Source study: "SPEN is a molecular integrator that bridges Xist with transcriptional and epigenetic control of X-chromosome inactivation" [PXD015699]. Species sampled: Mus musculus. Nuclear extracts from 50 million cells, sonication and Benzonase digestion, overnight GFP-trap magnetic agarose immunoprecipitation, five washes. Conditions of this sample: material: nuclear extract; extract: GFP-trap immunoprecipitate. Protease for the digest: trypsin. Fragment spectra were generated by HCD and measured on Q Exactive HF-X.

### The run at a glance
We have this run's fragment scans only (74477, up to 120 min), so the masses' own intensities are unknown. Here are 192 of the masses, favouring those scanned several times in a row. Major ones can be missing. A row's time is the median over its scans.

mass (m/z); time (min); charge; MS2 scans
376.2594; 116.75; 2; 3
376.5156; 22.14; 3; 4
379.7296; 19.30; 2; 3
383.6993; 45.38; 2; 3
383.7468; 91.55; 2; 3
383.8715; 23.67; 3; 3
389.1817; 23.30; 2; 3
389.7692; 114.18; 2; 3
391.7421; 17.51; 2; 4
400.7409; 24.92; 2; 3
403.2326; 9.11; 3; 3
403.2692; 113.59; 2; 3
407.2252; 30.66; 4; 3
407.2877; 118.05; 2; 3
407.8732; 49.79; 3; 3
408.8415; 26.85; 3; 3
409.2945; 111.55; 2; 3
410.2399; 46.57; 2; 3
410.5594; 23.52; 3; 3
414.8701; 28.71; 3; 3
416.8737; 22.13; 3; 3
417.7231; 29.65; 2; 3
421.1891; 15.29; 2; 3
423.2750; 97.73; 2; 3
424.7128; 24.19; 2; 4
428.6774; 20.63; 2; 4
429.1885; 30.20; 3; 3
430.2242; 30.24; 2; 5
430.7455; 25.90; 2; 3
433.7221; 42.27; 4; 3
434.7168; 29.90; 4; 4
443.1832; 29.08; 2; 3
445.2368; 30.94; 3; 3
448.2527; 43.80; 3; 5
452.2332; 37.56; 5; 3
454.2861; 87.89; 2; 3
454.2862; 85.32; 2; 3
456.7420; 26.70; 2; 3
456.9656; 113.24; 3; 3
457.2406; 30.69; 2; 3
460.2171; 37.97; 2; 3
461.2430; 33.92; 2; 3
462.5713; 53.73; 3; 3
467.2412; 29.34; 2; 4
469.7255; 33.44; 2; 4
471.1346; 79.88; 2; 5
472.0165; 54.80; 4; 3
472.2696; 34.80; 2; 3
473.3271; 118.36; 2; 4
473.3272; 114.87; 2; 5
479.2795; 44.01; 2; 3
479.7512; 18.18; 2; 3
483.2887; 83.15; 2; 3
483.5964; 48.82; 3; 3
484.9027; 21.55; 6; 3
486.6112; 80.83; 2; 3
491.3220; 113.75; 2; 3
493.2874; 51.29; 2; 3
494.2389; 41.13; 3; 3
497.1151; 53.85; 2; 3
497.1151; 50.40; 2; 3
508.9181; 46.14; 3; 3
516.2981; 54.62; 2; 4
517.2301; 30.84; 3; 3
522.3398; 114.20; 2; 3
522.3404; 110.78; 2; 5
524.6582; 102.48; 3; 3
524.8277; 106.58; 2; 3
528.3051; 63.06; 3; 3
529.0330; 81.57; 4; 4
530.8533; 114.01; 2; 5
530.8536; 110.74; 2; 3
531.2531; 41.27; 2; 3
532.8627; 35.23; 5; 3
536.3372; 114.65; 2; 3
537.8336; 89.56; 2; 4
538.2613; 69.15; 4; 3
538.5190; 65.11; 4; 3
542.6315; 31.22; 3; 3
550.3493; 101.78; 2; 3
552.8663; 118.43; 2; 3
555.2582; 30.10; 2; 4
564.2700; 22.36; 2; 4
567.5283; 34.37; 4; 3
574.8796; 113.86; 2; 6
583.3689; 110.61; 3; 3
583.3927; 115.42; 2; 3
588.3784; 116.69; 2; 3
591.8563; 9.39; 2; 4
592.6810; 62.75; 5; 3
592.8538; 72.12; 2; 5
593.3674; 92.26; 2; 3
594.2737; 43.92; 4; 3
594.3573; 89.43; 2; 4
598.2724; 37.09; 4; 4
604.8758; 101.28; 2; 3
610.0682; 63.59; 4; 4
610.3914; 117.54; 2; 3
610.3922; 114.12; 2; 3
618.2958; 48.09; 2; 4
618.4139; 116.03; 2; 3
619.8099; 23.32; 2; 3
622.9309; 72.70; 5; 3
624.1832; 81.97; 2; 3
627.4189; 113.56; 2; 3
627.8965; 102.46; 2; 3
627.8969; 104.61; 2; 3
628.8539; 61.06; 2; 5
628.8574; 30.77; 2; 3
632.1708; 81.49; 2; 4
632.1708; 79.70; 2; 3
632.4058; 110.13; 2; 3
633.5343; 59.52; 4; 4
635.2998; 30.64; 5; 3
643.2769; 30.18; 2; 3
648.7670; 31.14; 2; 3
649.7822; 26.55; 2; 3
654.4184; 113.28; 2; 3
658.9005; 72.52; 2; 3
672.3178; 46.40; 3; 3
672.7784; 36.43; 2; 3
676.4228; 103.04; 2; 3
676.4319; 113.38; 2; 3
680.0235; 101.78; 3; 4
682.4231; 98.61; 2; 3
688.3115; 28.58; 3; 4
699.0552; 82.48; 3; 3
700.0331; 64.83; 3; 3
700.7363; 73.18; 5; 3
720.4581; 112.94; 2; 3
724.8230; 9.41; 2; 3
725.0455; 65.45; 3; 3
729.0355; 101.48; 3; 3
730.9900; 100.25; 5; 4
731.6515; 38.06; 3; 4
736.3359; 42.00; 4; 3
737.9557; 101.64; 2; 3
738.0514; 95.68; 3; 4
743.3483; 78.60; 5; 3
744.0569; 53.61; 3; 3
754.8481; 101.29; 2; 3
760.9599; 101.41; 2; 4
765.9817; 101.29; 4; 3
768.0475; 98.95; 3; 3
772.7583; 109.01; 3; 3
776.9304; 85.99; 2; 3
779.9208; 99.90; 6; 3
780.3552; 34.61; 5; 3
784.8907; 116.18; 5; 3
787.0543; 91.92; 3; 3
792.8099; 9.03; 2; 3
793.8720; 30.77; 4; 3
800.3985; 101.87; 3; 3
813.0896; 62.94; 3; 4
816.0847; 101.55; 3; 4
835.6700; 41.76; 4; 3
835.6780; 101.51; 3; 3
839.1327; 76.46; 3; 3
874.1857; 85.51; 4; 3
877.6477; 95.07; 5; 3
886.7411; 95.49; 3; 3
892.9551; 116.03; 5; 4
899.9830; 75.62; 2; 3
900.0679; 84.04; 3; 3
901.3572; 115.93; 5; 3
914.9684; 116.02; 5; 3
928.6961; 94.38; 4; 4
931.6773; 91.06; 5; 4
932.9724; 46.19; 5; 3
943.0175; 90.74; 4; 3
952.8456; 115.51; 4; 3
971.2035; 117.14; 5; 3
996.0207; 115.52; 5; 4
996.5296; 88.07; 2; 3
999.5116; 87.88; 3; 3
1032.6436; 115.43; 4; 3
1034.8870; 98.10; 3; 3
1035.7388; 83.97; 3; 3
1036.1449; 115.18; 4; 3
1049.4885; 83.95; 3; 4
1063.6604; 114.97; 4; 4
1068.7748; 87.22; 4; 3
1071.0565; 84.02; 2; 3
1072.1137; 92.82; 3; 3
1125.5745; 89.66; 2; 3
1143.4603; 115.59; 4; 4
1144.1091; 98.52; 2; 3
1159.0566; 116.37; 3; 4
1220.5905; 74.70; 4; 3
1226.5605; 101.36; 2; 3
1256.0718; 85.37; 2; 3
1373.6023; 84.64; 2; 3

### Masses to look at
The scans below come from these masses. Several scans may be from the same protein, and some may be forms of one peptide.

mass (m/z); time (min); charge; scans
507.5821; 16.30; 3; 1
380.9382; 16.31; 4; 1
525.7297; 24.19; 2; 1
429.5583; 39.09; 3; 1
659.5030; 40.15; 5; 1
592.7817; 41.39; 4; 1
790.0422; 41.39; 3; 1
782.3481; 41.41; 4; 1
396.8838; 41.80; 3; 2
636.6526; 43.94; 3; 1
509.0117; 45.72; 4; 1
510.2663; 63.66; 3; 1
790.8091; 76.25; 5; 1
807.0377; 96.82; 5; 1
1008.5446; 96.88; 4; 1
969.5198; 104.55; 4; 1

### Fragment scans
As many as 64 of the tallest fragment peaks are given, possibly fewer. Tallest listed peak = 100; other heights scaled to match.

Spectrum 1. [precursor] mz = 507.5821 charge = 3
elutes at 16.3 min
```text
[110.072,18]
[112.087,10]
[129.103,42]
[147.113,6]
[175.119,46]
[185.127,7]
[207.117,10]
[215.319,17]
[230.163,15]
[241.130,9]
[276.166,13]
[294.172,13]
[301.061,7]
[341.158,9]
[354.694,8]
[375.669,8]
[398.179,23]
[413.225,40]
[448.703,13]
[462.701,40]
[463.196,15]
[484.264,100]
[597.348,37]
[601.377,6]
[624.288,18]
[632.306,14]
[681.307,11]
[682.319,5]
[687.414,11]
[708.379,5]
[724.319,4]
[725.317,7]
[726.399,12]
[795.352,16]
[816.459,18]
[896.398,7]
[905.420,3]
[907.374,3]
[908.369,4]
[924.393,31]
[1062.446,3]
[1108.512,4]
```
Sequences that fit:
- RHQSDGNEIAHTR, 0.99
Assigned peaks: 175.119 is y1, 276.166 is y2, 413.225 is y3, 207.117 is y3^2, 484.264 is y4, 597.348 is y5, 294.172 is b2, 624.288 is b5, 681.307 is b6, 341.158 is b6^2, 795.352 is b7, 398.179 is b7^2, 924.393 is b8, 462.701 is b8^2, 1108.512 is b10, 708.379 is y6-H2O, 354.694 is y6-H2O^2, 907.374 is b8-NH3, 896.398 is a8, 185.127 is internal IA, 110.072 is H immonium, 112.087 is R-NH3 immonium

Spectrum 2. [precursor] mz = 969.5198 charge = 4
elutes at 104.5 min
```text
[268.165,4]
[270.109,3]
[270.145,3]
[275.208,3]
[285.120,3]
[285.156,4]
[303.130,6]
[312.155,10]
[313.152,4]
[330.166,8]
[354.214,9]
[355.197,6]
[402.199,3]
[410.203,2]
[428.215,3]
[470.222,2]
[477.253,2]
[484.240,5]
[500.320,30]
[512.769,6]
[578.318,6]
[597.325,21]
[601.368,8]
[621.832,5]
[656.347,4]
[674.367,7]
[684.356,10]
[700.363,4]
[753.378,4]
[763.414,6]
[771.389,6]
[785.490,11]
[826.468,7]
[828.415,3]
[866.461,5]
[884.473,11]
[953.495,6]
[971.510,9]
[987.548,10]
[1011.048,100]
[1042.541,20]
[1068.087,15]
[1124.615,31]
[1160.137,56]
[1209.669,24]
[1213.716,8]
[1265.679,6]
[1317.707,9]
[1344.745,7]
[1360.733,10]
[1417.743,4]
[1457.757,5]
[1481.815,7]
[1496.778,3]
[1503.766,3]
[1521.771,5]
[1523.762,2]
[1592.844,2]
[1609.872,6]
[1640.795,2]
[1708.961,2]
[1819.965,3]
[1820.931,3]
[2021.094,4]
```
Sequences that fit:
- LTDPGLSSLSALSSQVANLPNTVQHMLLSDALTPQKK, 0.99
Assigned peaks: 275.208 is y2, 500.320 is y4, 601.368 is y5, 785.490 is y7, 987.548 is y9, 1213.716 is y11, 1481.815 is y13, 1609.872 is y14, 2021.094 is y18, 1011.048 is y18^2, 674.367 is y18^3, 1124.615 is y20^2, 1160.137 is y21^2, 1209.669 is y22^2, 1360.733 is y25^2, 330.166 is b3, 484.240 is b5, 597.325 is b6, 684.356 is b7, 771.389 is b8, 884.473 is b9, 971.510 is b10, 1042.541 is b11, 1457.757 is b15, 1592.844 is y14-NH3, 312.155 is b3-H2O, 753.378 is b8-H2O, 866.461 is b9-H2O, 953.495 is b10-H2O, 268.165 is internal PGL, 270.109 is internal DPG, 285.120 is internal SSQ-H2O, 285.156 is internal VAN, 303.130 is internal SSQ, 313.152 is internal PNT, 354.214 is internal PQK, 355.197 is internal PGLS, 402.199 is internal SSQV

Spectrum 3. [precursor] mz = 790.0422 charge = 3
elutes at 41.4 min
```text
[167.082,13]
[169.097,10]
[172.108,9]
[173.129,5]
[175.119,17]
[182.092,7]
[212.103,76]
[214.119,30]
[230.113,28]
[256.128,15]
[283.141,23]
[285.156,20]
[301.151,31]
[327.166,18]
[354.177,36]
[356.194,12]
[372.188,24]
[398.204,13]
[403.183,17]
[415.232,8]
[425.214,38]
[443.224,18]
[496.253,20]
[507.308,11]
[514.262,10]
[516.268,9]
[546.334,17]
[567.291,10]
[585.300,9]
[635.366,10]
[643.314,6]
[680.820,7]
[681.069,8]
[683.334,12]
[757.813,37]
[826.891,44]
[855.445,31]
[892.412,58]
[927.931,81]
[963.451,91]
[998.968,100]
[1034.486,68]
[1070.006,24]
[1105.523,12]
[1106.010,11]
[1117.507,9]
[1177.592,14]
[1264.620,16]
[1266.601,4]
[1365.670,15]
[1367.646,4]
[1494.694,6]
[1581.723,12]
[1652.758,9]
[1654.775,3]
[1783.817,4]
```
Sequences that fit:
- GTAAAAAAMASETSGHQGYQGFRK, 0.99
Assigned peaks: 507.308 is y4, 635.366 is y5, 855.445 is y7, 1177.592 is y10, 1264.620 is y11, 1365.670 is y12, 683.334 is y12^2, 1494.694 is y13, 1581.723 is y14, 1652.758 is y15, 826.891 is y15^2, 1783.817 is y16, 892.412 is y16^2, 927.931 is y17^2, 963.451 is y18^2, 998.968 is y19^2, 1034.486 is y20^2, 1070.006 is y21^2, 1105.523 is y22^2, 230.113 is b3, 301.151 is b4, 372.188 is b5, 443.224 is b6, 514.262 is b7, 585.300 is b8, 212.103 is b3-H2O, 283.141 is b4-H2O, 354.177 is b5-H2O, 425.214 is b6-H2O, 496.253 is b7-H2O, 567.291 is b8-H2O, 415.232 is a6, 214.119 is internal AAA, 285.156 is internal AAAA

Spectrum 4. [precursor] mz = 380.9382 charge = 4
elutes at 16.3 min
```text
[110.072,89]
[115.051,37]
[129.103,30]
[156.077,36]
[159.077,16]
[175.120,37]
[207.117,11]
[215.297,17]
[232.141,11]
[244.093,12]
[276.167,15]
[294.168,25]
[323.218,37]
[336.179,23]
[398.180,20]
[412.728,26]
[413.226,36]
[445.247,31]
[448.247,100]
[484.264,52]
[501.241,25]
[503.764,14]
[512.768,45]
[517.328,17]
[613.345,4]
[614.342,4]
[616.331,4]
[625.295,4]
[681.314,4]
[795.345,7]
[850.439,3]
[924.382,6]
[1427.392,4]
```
Same neutral mass as scan 1, at another charge and at about the same time. Recurring here: that scan's b6, b7, b7^2, y1, y2, y3, y3^2 and y4.
Sequences that fit:
- RHQSDGNEIAHTR, 0.99
Assigned peaks: 175.120 is y1, 276.167 is y2, 413.226 is y3, 207.117 is y3^2, 484.264 is y4, 294.168 is b2, 681.314 is b6, 795.345 is b7, 398.180 is b7^2, 110.072 is H immonium

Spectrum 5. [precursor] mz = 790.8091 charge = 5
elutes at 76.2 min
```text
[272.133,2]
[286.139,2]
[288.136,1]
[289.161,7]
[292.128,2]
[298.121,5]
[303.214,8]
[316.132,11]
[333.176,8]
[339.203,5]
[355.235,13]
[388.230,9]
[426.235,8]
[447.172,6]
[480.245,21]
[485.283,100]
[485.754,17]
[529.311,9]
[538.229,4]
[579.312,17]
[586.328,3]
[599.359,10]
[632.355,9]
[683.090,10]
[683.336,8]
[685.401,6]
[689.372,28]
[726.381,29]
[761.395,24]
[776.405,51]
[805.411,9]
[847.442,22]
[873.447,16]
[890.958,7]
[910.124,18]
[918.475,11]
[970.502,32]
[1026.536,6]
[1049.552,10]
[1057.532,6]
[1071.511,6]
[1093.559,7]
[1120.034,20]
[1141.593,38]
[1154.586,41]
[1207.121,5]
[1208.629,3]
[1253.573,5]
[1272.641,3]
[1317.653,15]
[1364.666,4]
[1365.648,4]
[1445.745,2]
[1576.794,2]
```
Sequences that fit:
- ILQLMPQLSPTPSMMPSPNSHAAGFKGFGLEGVPEKR, 0.90
Assigned peaks: 303.214 is y2, 529.311 is y4, 685.401 is y6, 1049.552 is y20^2, 1141.593 is y22^2, 761.395 is y22^3, 1207.121 is y23^2, 1272.641 is y24^2, 1364.666 is y26^2, 910.124 is y26^3, 355.235 is b3, 599.359 is b5, 1317.653 is b25^2, 286.139 is internal SPT, 298.121 is internal PSM-H2O, 316.132 is internal PSM, 339.203 is internal PQL, 426.235 is internal PQLS, 447.172 is internal PSMM

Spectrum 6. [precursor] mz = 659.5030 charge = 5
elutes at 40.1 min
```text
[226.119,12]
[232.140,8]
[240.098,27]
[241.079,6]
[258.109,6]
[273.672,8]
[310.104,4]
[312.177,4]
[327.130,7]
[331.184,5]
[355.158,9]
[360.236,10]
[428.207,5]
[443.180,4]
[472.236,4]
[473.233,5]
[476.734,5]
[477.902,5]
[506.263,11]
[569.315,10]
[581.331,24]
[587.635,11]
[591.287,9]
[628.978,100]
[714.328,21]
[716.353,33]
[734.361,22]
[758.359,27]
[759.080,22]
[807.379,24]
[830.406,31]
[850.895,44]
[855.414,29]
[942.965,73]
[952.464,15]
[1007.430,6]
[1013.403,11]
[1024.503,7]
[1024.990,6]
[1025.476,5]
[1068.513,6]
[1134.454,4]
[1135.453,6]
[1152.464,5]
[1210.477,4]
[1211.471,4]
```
Sequences that fit:
- EQSSYHGNQQSYPQEVHSSSRIEEFSPR, 0.60
Assigned peaks: 716.353 is y12^2, 477.902 is y12^3, 830.406 is y14^2, 942.965 is y16^2, 628.978 is y16^3, 1024.503 is y17^2, 258.109 is b2, 240.098 is b2-H2O, 241.079 is b2-NH3, 327.130 is b3-H2O, 443.180 is b8-H2O^2, 1013.403 is b9-H2O, 226.119 is internal PQ, 591.287 is internal PQEVH

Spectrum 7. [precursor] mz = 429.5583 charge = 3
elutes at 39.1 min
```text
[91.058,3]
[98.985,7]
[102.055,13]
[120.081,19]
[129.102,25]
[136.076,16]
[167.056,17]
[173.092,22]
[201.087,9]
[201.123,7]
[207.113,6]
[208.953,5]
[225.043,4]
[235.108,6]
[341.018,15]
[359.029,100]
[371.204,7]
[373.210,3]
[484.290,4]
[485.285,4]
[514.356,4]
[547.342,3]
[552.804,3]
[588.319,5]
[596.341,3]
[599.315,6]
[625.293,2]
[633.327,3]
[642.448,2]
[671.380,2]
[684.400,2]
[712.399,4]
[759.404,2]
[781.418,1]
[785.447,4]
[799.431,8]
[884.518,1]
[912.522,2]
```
Sequences that fit:
- AESSLSLDIHSK, 0.99
Assigned peaks: 371.204 is y3, 484.290 is y4, 599.315 is y5, 712.399 is y6, 799.431 is y7, 912.522 is y8, 201.087 is b2, 129.102 is y1-H2O, 781.418 is y7-H2O, 173.092 is a2, 102.055 is E immonium

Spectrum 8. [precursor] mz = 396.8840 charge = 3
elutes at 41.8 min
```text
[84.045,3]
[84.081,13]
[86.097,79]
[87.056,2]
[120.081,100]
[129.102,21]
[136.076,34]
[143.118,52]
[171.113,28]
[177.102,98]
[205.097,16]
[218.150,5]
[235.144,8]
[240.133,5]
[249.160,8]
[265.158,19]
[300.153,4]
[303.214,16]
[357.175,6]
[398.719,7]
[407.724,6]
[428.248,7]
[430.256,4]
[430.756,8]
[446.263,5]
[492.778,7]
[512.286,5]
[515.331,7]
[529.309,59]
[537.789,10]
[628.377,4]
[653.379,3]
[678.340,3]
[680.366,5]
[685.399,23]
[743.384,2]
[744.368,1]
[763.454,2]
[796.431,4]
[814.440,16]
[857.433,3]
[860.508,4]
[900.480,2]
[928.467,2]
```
Against scan 5, this peptide measures about 2761.38 Da lighter. Shared peaks include scan 5's y2, y4 and y6.
Sequences that fit:
- GFGLEGVPEKR, 0.99
Assigned peaks: 303.214 is y2, 529.309 is y4, 265.158 is y4^2, 628.377 is y5, 685.399 is y6, 814.440 is y7, 407.724 is y7^2, 492.778 is y9^2, 205.097 is b2, 512.286 is y4-NH3, 796.431 is y7-H2O, 398.719 is y7-H2O^2, 177.102 is a2, 143.118 is internal GL-CO, 171.113 is internal GL, 300.153 is internal GLE, 357.175 is internal GLEG, 84.045 is E-H2O immonium, 84.081 is K-NH3 immonium, 86.097 is L/I immonium, 120.081 is F immonium

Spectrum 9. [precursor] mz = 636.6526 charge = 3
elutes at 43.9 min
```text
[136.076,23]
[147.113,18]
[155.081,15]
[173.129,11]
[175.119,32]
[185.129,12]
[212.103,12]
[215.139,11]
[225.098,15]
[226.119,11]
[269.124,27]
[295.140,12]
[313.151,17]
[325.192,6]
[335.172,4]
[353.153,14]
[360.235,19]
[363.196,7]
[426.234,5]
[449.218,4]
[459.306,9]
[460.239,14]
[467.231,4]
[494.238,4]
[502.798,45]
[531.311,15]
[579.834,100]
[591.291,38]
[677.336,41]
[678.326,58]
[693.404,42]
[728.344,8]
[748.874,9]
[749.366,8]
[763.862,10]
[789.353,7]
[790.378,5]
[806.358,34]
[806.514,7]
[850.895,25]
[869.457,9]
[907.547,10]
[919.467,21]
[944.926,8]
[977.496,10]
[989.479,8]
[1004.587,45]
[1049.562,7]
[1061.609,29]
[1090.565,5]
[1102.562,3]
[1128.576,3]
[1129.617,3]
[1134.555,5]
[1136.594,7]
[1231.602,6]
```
Sequences that fit:
- GAHSPQVPSQLQSPMTSR, 0.99
Assigned peaks: 175.119 is y1, 363.196 is y3, 494.238 is y4, 591.291 is y5, 678.326 is y6, 919.467 is y8, 460.239 is y8^2, 1134.555 is y10, 1231.602 is y11, 353.153 is b4, 677.336 is b7, 989.479 is b10, 1102.562 is b11, 789.353 is y7-NH3, 295.140 is internal SPQ-H2O, 313.151 is internal SPQ, 426.234 is internal PSQL
Likely co-fragmented peptide: GGPGPTLSFVGKR, charge 2, m/z 636.86; its peaks: 212.103 is b3, 269.124 is b4, 360.235 is y3, 459.306 is y4, 693.404 is y6, 1004.587 is y9, 1061.609 is y10

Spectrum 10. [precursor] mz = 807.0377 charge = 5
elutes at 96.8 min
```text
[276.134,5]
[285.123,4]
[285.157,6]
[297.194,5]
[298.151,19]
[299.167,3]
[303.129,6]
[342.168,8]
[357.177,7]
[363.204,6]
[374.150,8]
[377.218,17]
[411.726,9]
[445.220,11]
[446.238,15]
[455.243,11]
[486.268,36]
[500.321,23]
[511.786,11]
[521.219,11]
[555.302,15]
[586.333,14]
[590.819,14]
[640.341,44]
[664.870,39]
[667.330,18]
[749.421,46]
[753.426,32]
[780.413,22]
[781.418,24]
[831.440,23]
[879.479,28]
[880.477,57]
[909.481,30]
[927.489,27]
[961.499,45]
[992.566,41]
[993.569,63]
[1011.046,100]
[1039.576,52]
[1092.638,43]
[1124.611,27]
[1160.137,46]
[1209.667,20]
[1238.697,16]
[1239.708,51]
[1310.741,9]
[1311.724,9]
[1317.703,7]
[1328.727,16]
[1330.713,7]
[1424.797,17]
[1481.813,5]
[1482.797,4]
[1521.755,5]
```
Compared with scan 2, this peptide measures about 156.10 Da heavier. Recurring here: scan 2's y4, y13, y18^2, y20^2, y21^2 and y22^2. Shifted by that mass: that scan's b3 to 486.268 (b4 here), b5 to 640.341 (b6 here), b6 to 753.426 (b7 here), b8 to 927.489 (b9 here).
Sequences that fit:
- RLTDPGLSSLSALSSQVANLPNTVQHMLLSDALTPQKK, 0.90
Assigned peaks: 500.321 is y4, 1481.813 is y13, 1011.046 is y18^2, 1124.611 is y20^2, 1160.137 is y21^2, 1209.667 is y22^2, 486.268 is b4, 640.341 is b6, 753.426 is b7, 377.218 is b7^2, 927.489 is b9, 1311.724 is b13, 411.726 is b8-H2O^2, 909.481 is b9-H2O, 455.243 is b9-H2O^2, 511.786 is b10-H2O^2, 555.302 is b11-H2O^2, 590.819 is b12-H2O^2, 285.157 is internal VAN, 303.129 is internal SSQ
Likely co-fragmented peptide: GMGGAFVLVLYDEIK, charge 2, m/z 806.43; its peaks: 374.150 is b5, 521.219 is b6, 667.330 is y5, 780.413 is y6, 879.479 is y7, 992.566 is y8, 1238.697 is y10

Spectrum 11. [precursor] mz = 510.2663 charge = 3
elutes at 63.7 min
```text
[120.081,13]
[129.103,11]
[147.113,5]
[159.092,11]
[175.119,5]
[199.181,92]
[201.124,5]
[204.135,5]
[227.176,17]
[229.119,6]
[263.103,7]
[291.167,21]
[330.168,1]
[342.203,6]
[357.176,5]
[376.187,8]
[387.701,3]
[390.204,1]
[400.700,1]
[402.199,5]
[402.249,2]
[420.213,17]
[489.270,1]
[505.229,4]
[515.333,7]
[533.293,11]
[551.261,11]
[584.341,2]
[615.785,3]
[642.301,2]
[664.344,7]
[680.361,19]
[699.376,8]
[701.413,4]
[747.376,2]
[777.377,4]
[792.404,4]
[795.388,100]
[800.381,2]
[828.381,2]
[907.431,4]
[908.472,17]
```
Sequences that fit:
- MPREQWWLNLR, 0.90
Assigned peaks: 175.119 is y1, 402.249 is y3, 515.333 is y4, 701.413 is y5, 699.376 is y10^2, 642.301 is b5, 828.381 is b6, 159.092 is W immonium

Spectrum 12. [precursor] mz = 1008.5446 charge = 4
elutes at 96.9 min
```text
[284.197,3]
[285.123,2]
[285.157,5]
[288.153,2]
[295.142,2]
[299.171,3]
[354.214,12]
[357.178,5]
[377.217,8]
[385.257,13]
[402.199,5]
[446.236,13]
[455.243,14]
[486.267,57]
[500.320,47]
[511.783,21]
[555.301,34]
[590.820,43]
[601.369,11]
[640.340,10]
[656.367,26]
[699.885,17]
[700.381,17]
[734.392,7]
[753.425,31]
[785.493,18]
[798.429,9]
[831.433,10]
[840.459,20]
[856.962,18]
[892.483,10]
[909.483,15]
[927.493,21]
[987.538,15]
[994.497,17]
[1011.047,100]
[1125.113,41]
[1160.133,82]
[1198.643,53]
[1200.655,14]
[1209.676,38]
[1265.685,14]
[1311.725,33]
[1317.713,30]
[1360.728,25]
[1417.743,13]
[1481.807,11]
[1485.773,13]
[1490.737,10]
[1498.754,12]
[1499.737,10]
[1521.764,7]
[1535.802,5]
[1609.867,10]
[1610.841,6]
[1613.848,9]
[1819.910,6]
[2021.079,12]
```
The same neutral mass as scan 10, in a different charge state and at about the same time. Recurring here: scan 10's b7^2, b9, b13, y4, y13, y18^2, y21^2 and y22^2.
Sequences that fit:
- RLTDPGLSSLSALSSQVANLPNTVQHMLLSDALTPQKK, 0.99
Assigned peaks: 500.320 is y4, 601.369 is y5, 785.493 is y7, 987.538 is y9, 1481.807 is y13, 1609.867 is y14, 2021.079 is y18, 1011.047 is y18^2, 1160.133 is y21^2, 1209.676 is y22^2, 1360.728 is y25^2, 486.267 is b4, 640.340 is b6, 753.425 is b7, 377.217 is b7^2, 840.459 is b8, 927.493 is b9, 1198.643 is b12, 1311.725 is b13, 656.367 is b13^2, 699.885 is b14^2, 1485.773 is b15, 1613.848 is b16, 856.962 is b17^2, 892.483 is b18^2, 385.257 is y3-H2O, 1200.655 is y22-H2O^2, 354.214 is b3-NH3, 909.483 is b9-H2O, 455.243 is b9-H2O^2, 511.783 is b10-H2O^2, 555.301 is b11-H2O^2, 590.820 is b12-H2O^2, 734.392 is b15-H2O^2, 798.429 is b16-H2O^2, 285.157 is internal VAN, 288.153 is internal LSS, 299.171 is internal QVA, 402.199 is internal SSQV, 700.381 is b14^2 isotope

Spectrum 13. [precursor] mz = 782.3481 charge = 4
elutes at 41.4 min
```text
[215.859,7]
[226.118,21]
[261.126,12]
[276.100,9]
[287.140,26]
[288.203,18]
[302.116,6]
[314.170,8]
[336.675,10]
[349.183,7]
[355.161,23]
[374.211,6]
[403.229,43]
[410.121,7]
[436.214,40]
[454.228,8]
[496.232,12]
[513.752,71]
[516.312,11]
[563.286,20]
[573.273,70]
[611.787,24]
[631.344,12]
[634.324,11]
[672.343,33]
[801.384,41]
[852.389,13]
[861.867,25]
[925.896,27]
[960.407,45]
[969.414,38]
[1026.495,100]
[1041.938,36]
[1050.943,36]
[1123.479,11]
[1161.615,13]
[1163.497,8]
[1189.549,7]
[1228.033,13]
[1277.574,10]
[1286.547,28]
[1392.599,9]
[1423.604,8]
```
Sequences that fit:
- [Acetyl]-MQSFREQSSYHGNQQSYPQEVHSSSR, 0.99
Assigned peaks: 349.183 is y3, 436.214 is y4, 573.273 is y5, 287.140 is y5^2, 672.343 is y6, 336.675 is y6^2, 801.384 is y7, 1026.495 is y9, 513.752 is y9^2, 1189.549 is y10, 852.389 is y15^2, 302.116 is b2, 1123.479 is b9, 1286.547 is b10, 1423.604 is b11, 861.867 is b14^2, 925.896 is b15^2, 969.414 is b16^2, 1050.943 is b17^2, 1163.497 is b19^2, 960.407 is b16-H2O^2, 1041.938 is b17-H2O^2, 226.118 is internal PQ, 355.161 is internal PQE, 454.228 is internal PQEV

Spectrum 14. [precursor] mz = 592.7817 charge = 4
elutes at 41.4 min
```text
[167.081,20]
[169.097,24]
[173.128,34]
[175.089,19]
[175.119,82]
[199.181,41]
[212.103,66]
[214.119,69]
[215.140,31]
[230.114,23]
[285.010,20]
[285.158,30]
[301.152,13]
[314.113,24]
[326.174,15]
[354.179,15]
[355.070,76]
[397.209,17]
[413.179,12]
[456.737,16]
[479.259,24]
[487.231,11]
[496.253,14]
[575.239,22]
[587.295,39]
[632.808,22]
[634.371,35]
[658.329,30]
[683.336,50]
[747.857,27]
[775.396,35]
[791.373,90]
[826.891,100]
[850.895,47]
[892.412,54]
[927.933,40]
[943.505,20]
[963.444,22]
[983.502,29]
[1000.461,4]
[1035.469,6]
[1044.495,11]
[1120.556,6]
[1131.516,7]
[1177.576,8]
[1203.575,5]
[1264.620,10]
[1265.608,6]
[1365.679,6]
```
Same neutral mass as scan 3, in a different charge state and at about the same time. The peaks in common include that scan's y10, y11, y12, y12^2, y15^2, y16^2, y17^2 and y18^2.
Sequences that fit:
- GTAAAAAAMASETSGHQGYQGFRK, 0.99
Assigned peaks: 983.502 is y8, 1120.556 is y9, 1177.576 is y10, 1264.620 is y11, 632.808 is y11^2, 1365.679 is y12, 683.336 is y12^2, 747.857 is y13^2, 791.373 is y14^2, 826.891 is y15^2, 892.412 is y16^2, 927.933 is y17^2, 963.444 is y18^2, 230.114 is b3, 301.152 is b4, 212.103 is b3-H2O, 354.179 is b5-H2O, 496.253 is b7-H2O, 214.119 is internal AAA, 285.158 is internal AAAA

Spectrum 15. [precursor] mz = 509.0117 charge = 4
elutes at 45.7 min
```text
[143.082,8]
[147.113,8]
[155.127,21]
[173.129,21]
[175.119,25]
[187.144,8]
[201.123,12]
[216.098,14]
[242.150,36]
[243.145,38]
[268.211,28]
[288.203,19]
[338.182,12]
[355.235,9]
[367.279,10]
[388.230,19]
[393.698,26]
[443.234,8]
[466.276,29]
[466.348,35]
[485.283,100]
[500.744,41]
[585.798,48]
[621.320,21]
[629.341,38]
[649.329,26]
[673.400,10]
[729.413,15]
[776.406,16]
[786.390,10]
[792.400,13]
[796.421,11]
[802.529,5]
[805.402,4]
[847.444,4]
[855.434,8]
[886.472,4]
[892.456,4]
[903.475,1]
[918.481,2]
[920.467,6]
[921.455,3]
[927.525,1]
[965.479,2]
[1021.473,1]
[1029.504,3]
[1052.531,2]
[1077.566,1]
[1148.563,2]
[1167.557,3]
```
Sequences that fit:
- RYTVEHVDLGAYYYRK, 0.99
Assigned peaks: 147.113 is y1, 466.276 is y3, 629.341 is y4, 792.400 is y5, 920.467 is y7, 1148.563 is y9, 649.329 is b5, 786.390 is b6, 393.698 is b6^2, 443.234 is b7^2, 500.744 is b8^2, 585.798 is b10^2, 621.320 is b11^2, 242.150 is internal LGA

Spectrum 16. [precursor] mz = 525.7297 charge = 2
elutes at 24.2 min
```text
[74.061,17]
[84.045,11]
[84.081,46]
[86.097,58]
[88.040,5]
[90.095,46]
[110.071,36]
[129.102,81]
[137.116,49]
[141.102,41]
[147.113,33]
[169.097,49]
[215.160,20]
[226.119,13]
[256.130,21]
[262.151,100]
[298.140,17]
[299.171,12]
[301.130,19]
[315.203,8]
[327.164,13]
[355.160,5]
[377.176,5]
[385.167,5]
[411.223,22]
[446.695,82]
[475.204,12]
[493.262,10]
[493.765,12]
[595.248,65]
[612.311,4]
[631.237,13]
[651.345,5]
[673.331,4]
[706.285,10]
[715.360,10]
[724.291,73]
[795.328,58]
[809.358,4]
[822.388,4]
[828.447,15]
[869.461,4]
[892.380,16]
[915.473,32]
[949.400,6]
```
Sequences that fit:
- TGPAESMDSR, 0.99
Assigned peaks: 262.151 is y2, 377.176 is y3, 595.248 is y5, 724.291 is y6, 795.328 is y7, 892.380 is y8, 446.695 is y8^2, 949.400 is y9, 475.204 is y9^2, 256.130 is b3, 327.164 is b4, 706.285 is y6-H2O, 74.061 is a1, 299.171 is a4, 141.102 is internal PA-CO, 169.097 is internal PA, 226.119 is internal GPA, 298.140 is internal PAE, 355.160 is internal GPAE, 631.237 is internal PAESMD, 84.045 is E-H2O immonium, 88.040 is D immonium

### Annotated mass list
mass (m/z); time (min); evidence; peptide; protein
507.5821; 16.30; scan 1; RHQSDGNEIAHTR; Sipa1l1
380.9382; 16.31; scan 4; RHQSDGNEIAHTR; Sipa1l1
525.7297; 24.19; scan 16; TGPAESMDSR; Sipa1l1
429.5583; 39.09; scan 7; AESSLSLDIHSK; Sipa1l1
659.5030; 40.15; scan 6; EQSSYHGNQQSYPQEVHSSSRIEEFSPR (uncertain); Tcf20, if the peptide is right
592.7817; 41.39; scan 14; GTAAAAAAMASETSGHQGYQGFRK; Tcf20
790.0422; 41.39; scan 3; GTAAAAAAMASETSGHQGYQGFRK; Tcf20
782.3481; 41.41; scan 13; [Acetyl]-MQSFREQSSYHGNQQSYPQEVHSSSR; Tcf20
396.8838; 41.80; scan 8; GFGLEGVPEKR; Tcf20
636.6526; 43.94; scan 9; GAHSPQVPSQLQSPMTSR; Sipa1l1
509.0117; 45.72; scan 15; RYTVEHVDLGAYYYRK; Sipa1l1
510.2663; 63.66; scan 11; MPREQWWLNLR; Pfkl
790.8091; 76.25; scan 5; ILQLMPQLSPTPSMMPSPNSHAAGFKGFGLEGVPEKR; Tcf20
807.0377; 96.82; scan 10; RLTDPGLSSLSALSSQVANLPNTVQHMLLSDALTPQKK; Tcf20
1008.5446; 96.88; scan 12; RLTDPGLSSLSALSSQVANLPNTVQHMLLSDALTPQKK; Tcf20
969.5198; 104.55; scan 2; LTDPGLSSLSALSSQVANLPNTVQHMLLSDALTPQKK; Tcf20

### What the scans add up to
- Scans 1, 4, 7, 9, 15 and 16: 5 peptides of Signal-induced proliferation-associated 1-like protein 1 (Sipa1l1, Q8C0T5). These scans cover residues 143-152, 479-494, 1075-1092, 1367-1378 and 1484-1496 of its 1782 residues.
- Scans 2, 3, 5, 8, 10, 12, 13 and 14: 6 peptides of Transcription factor 20 (Tcf20, Q9EPQ8). These scans cover residues 1-26, 60-83 and 439-512 of its 1987 residues. Scan 6 may belong here too.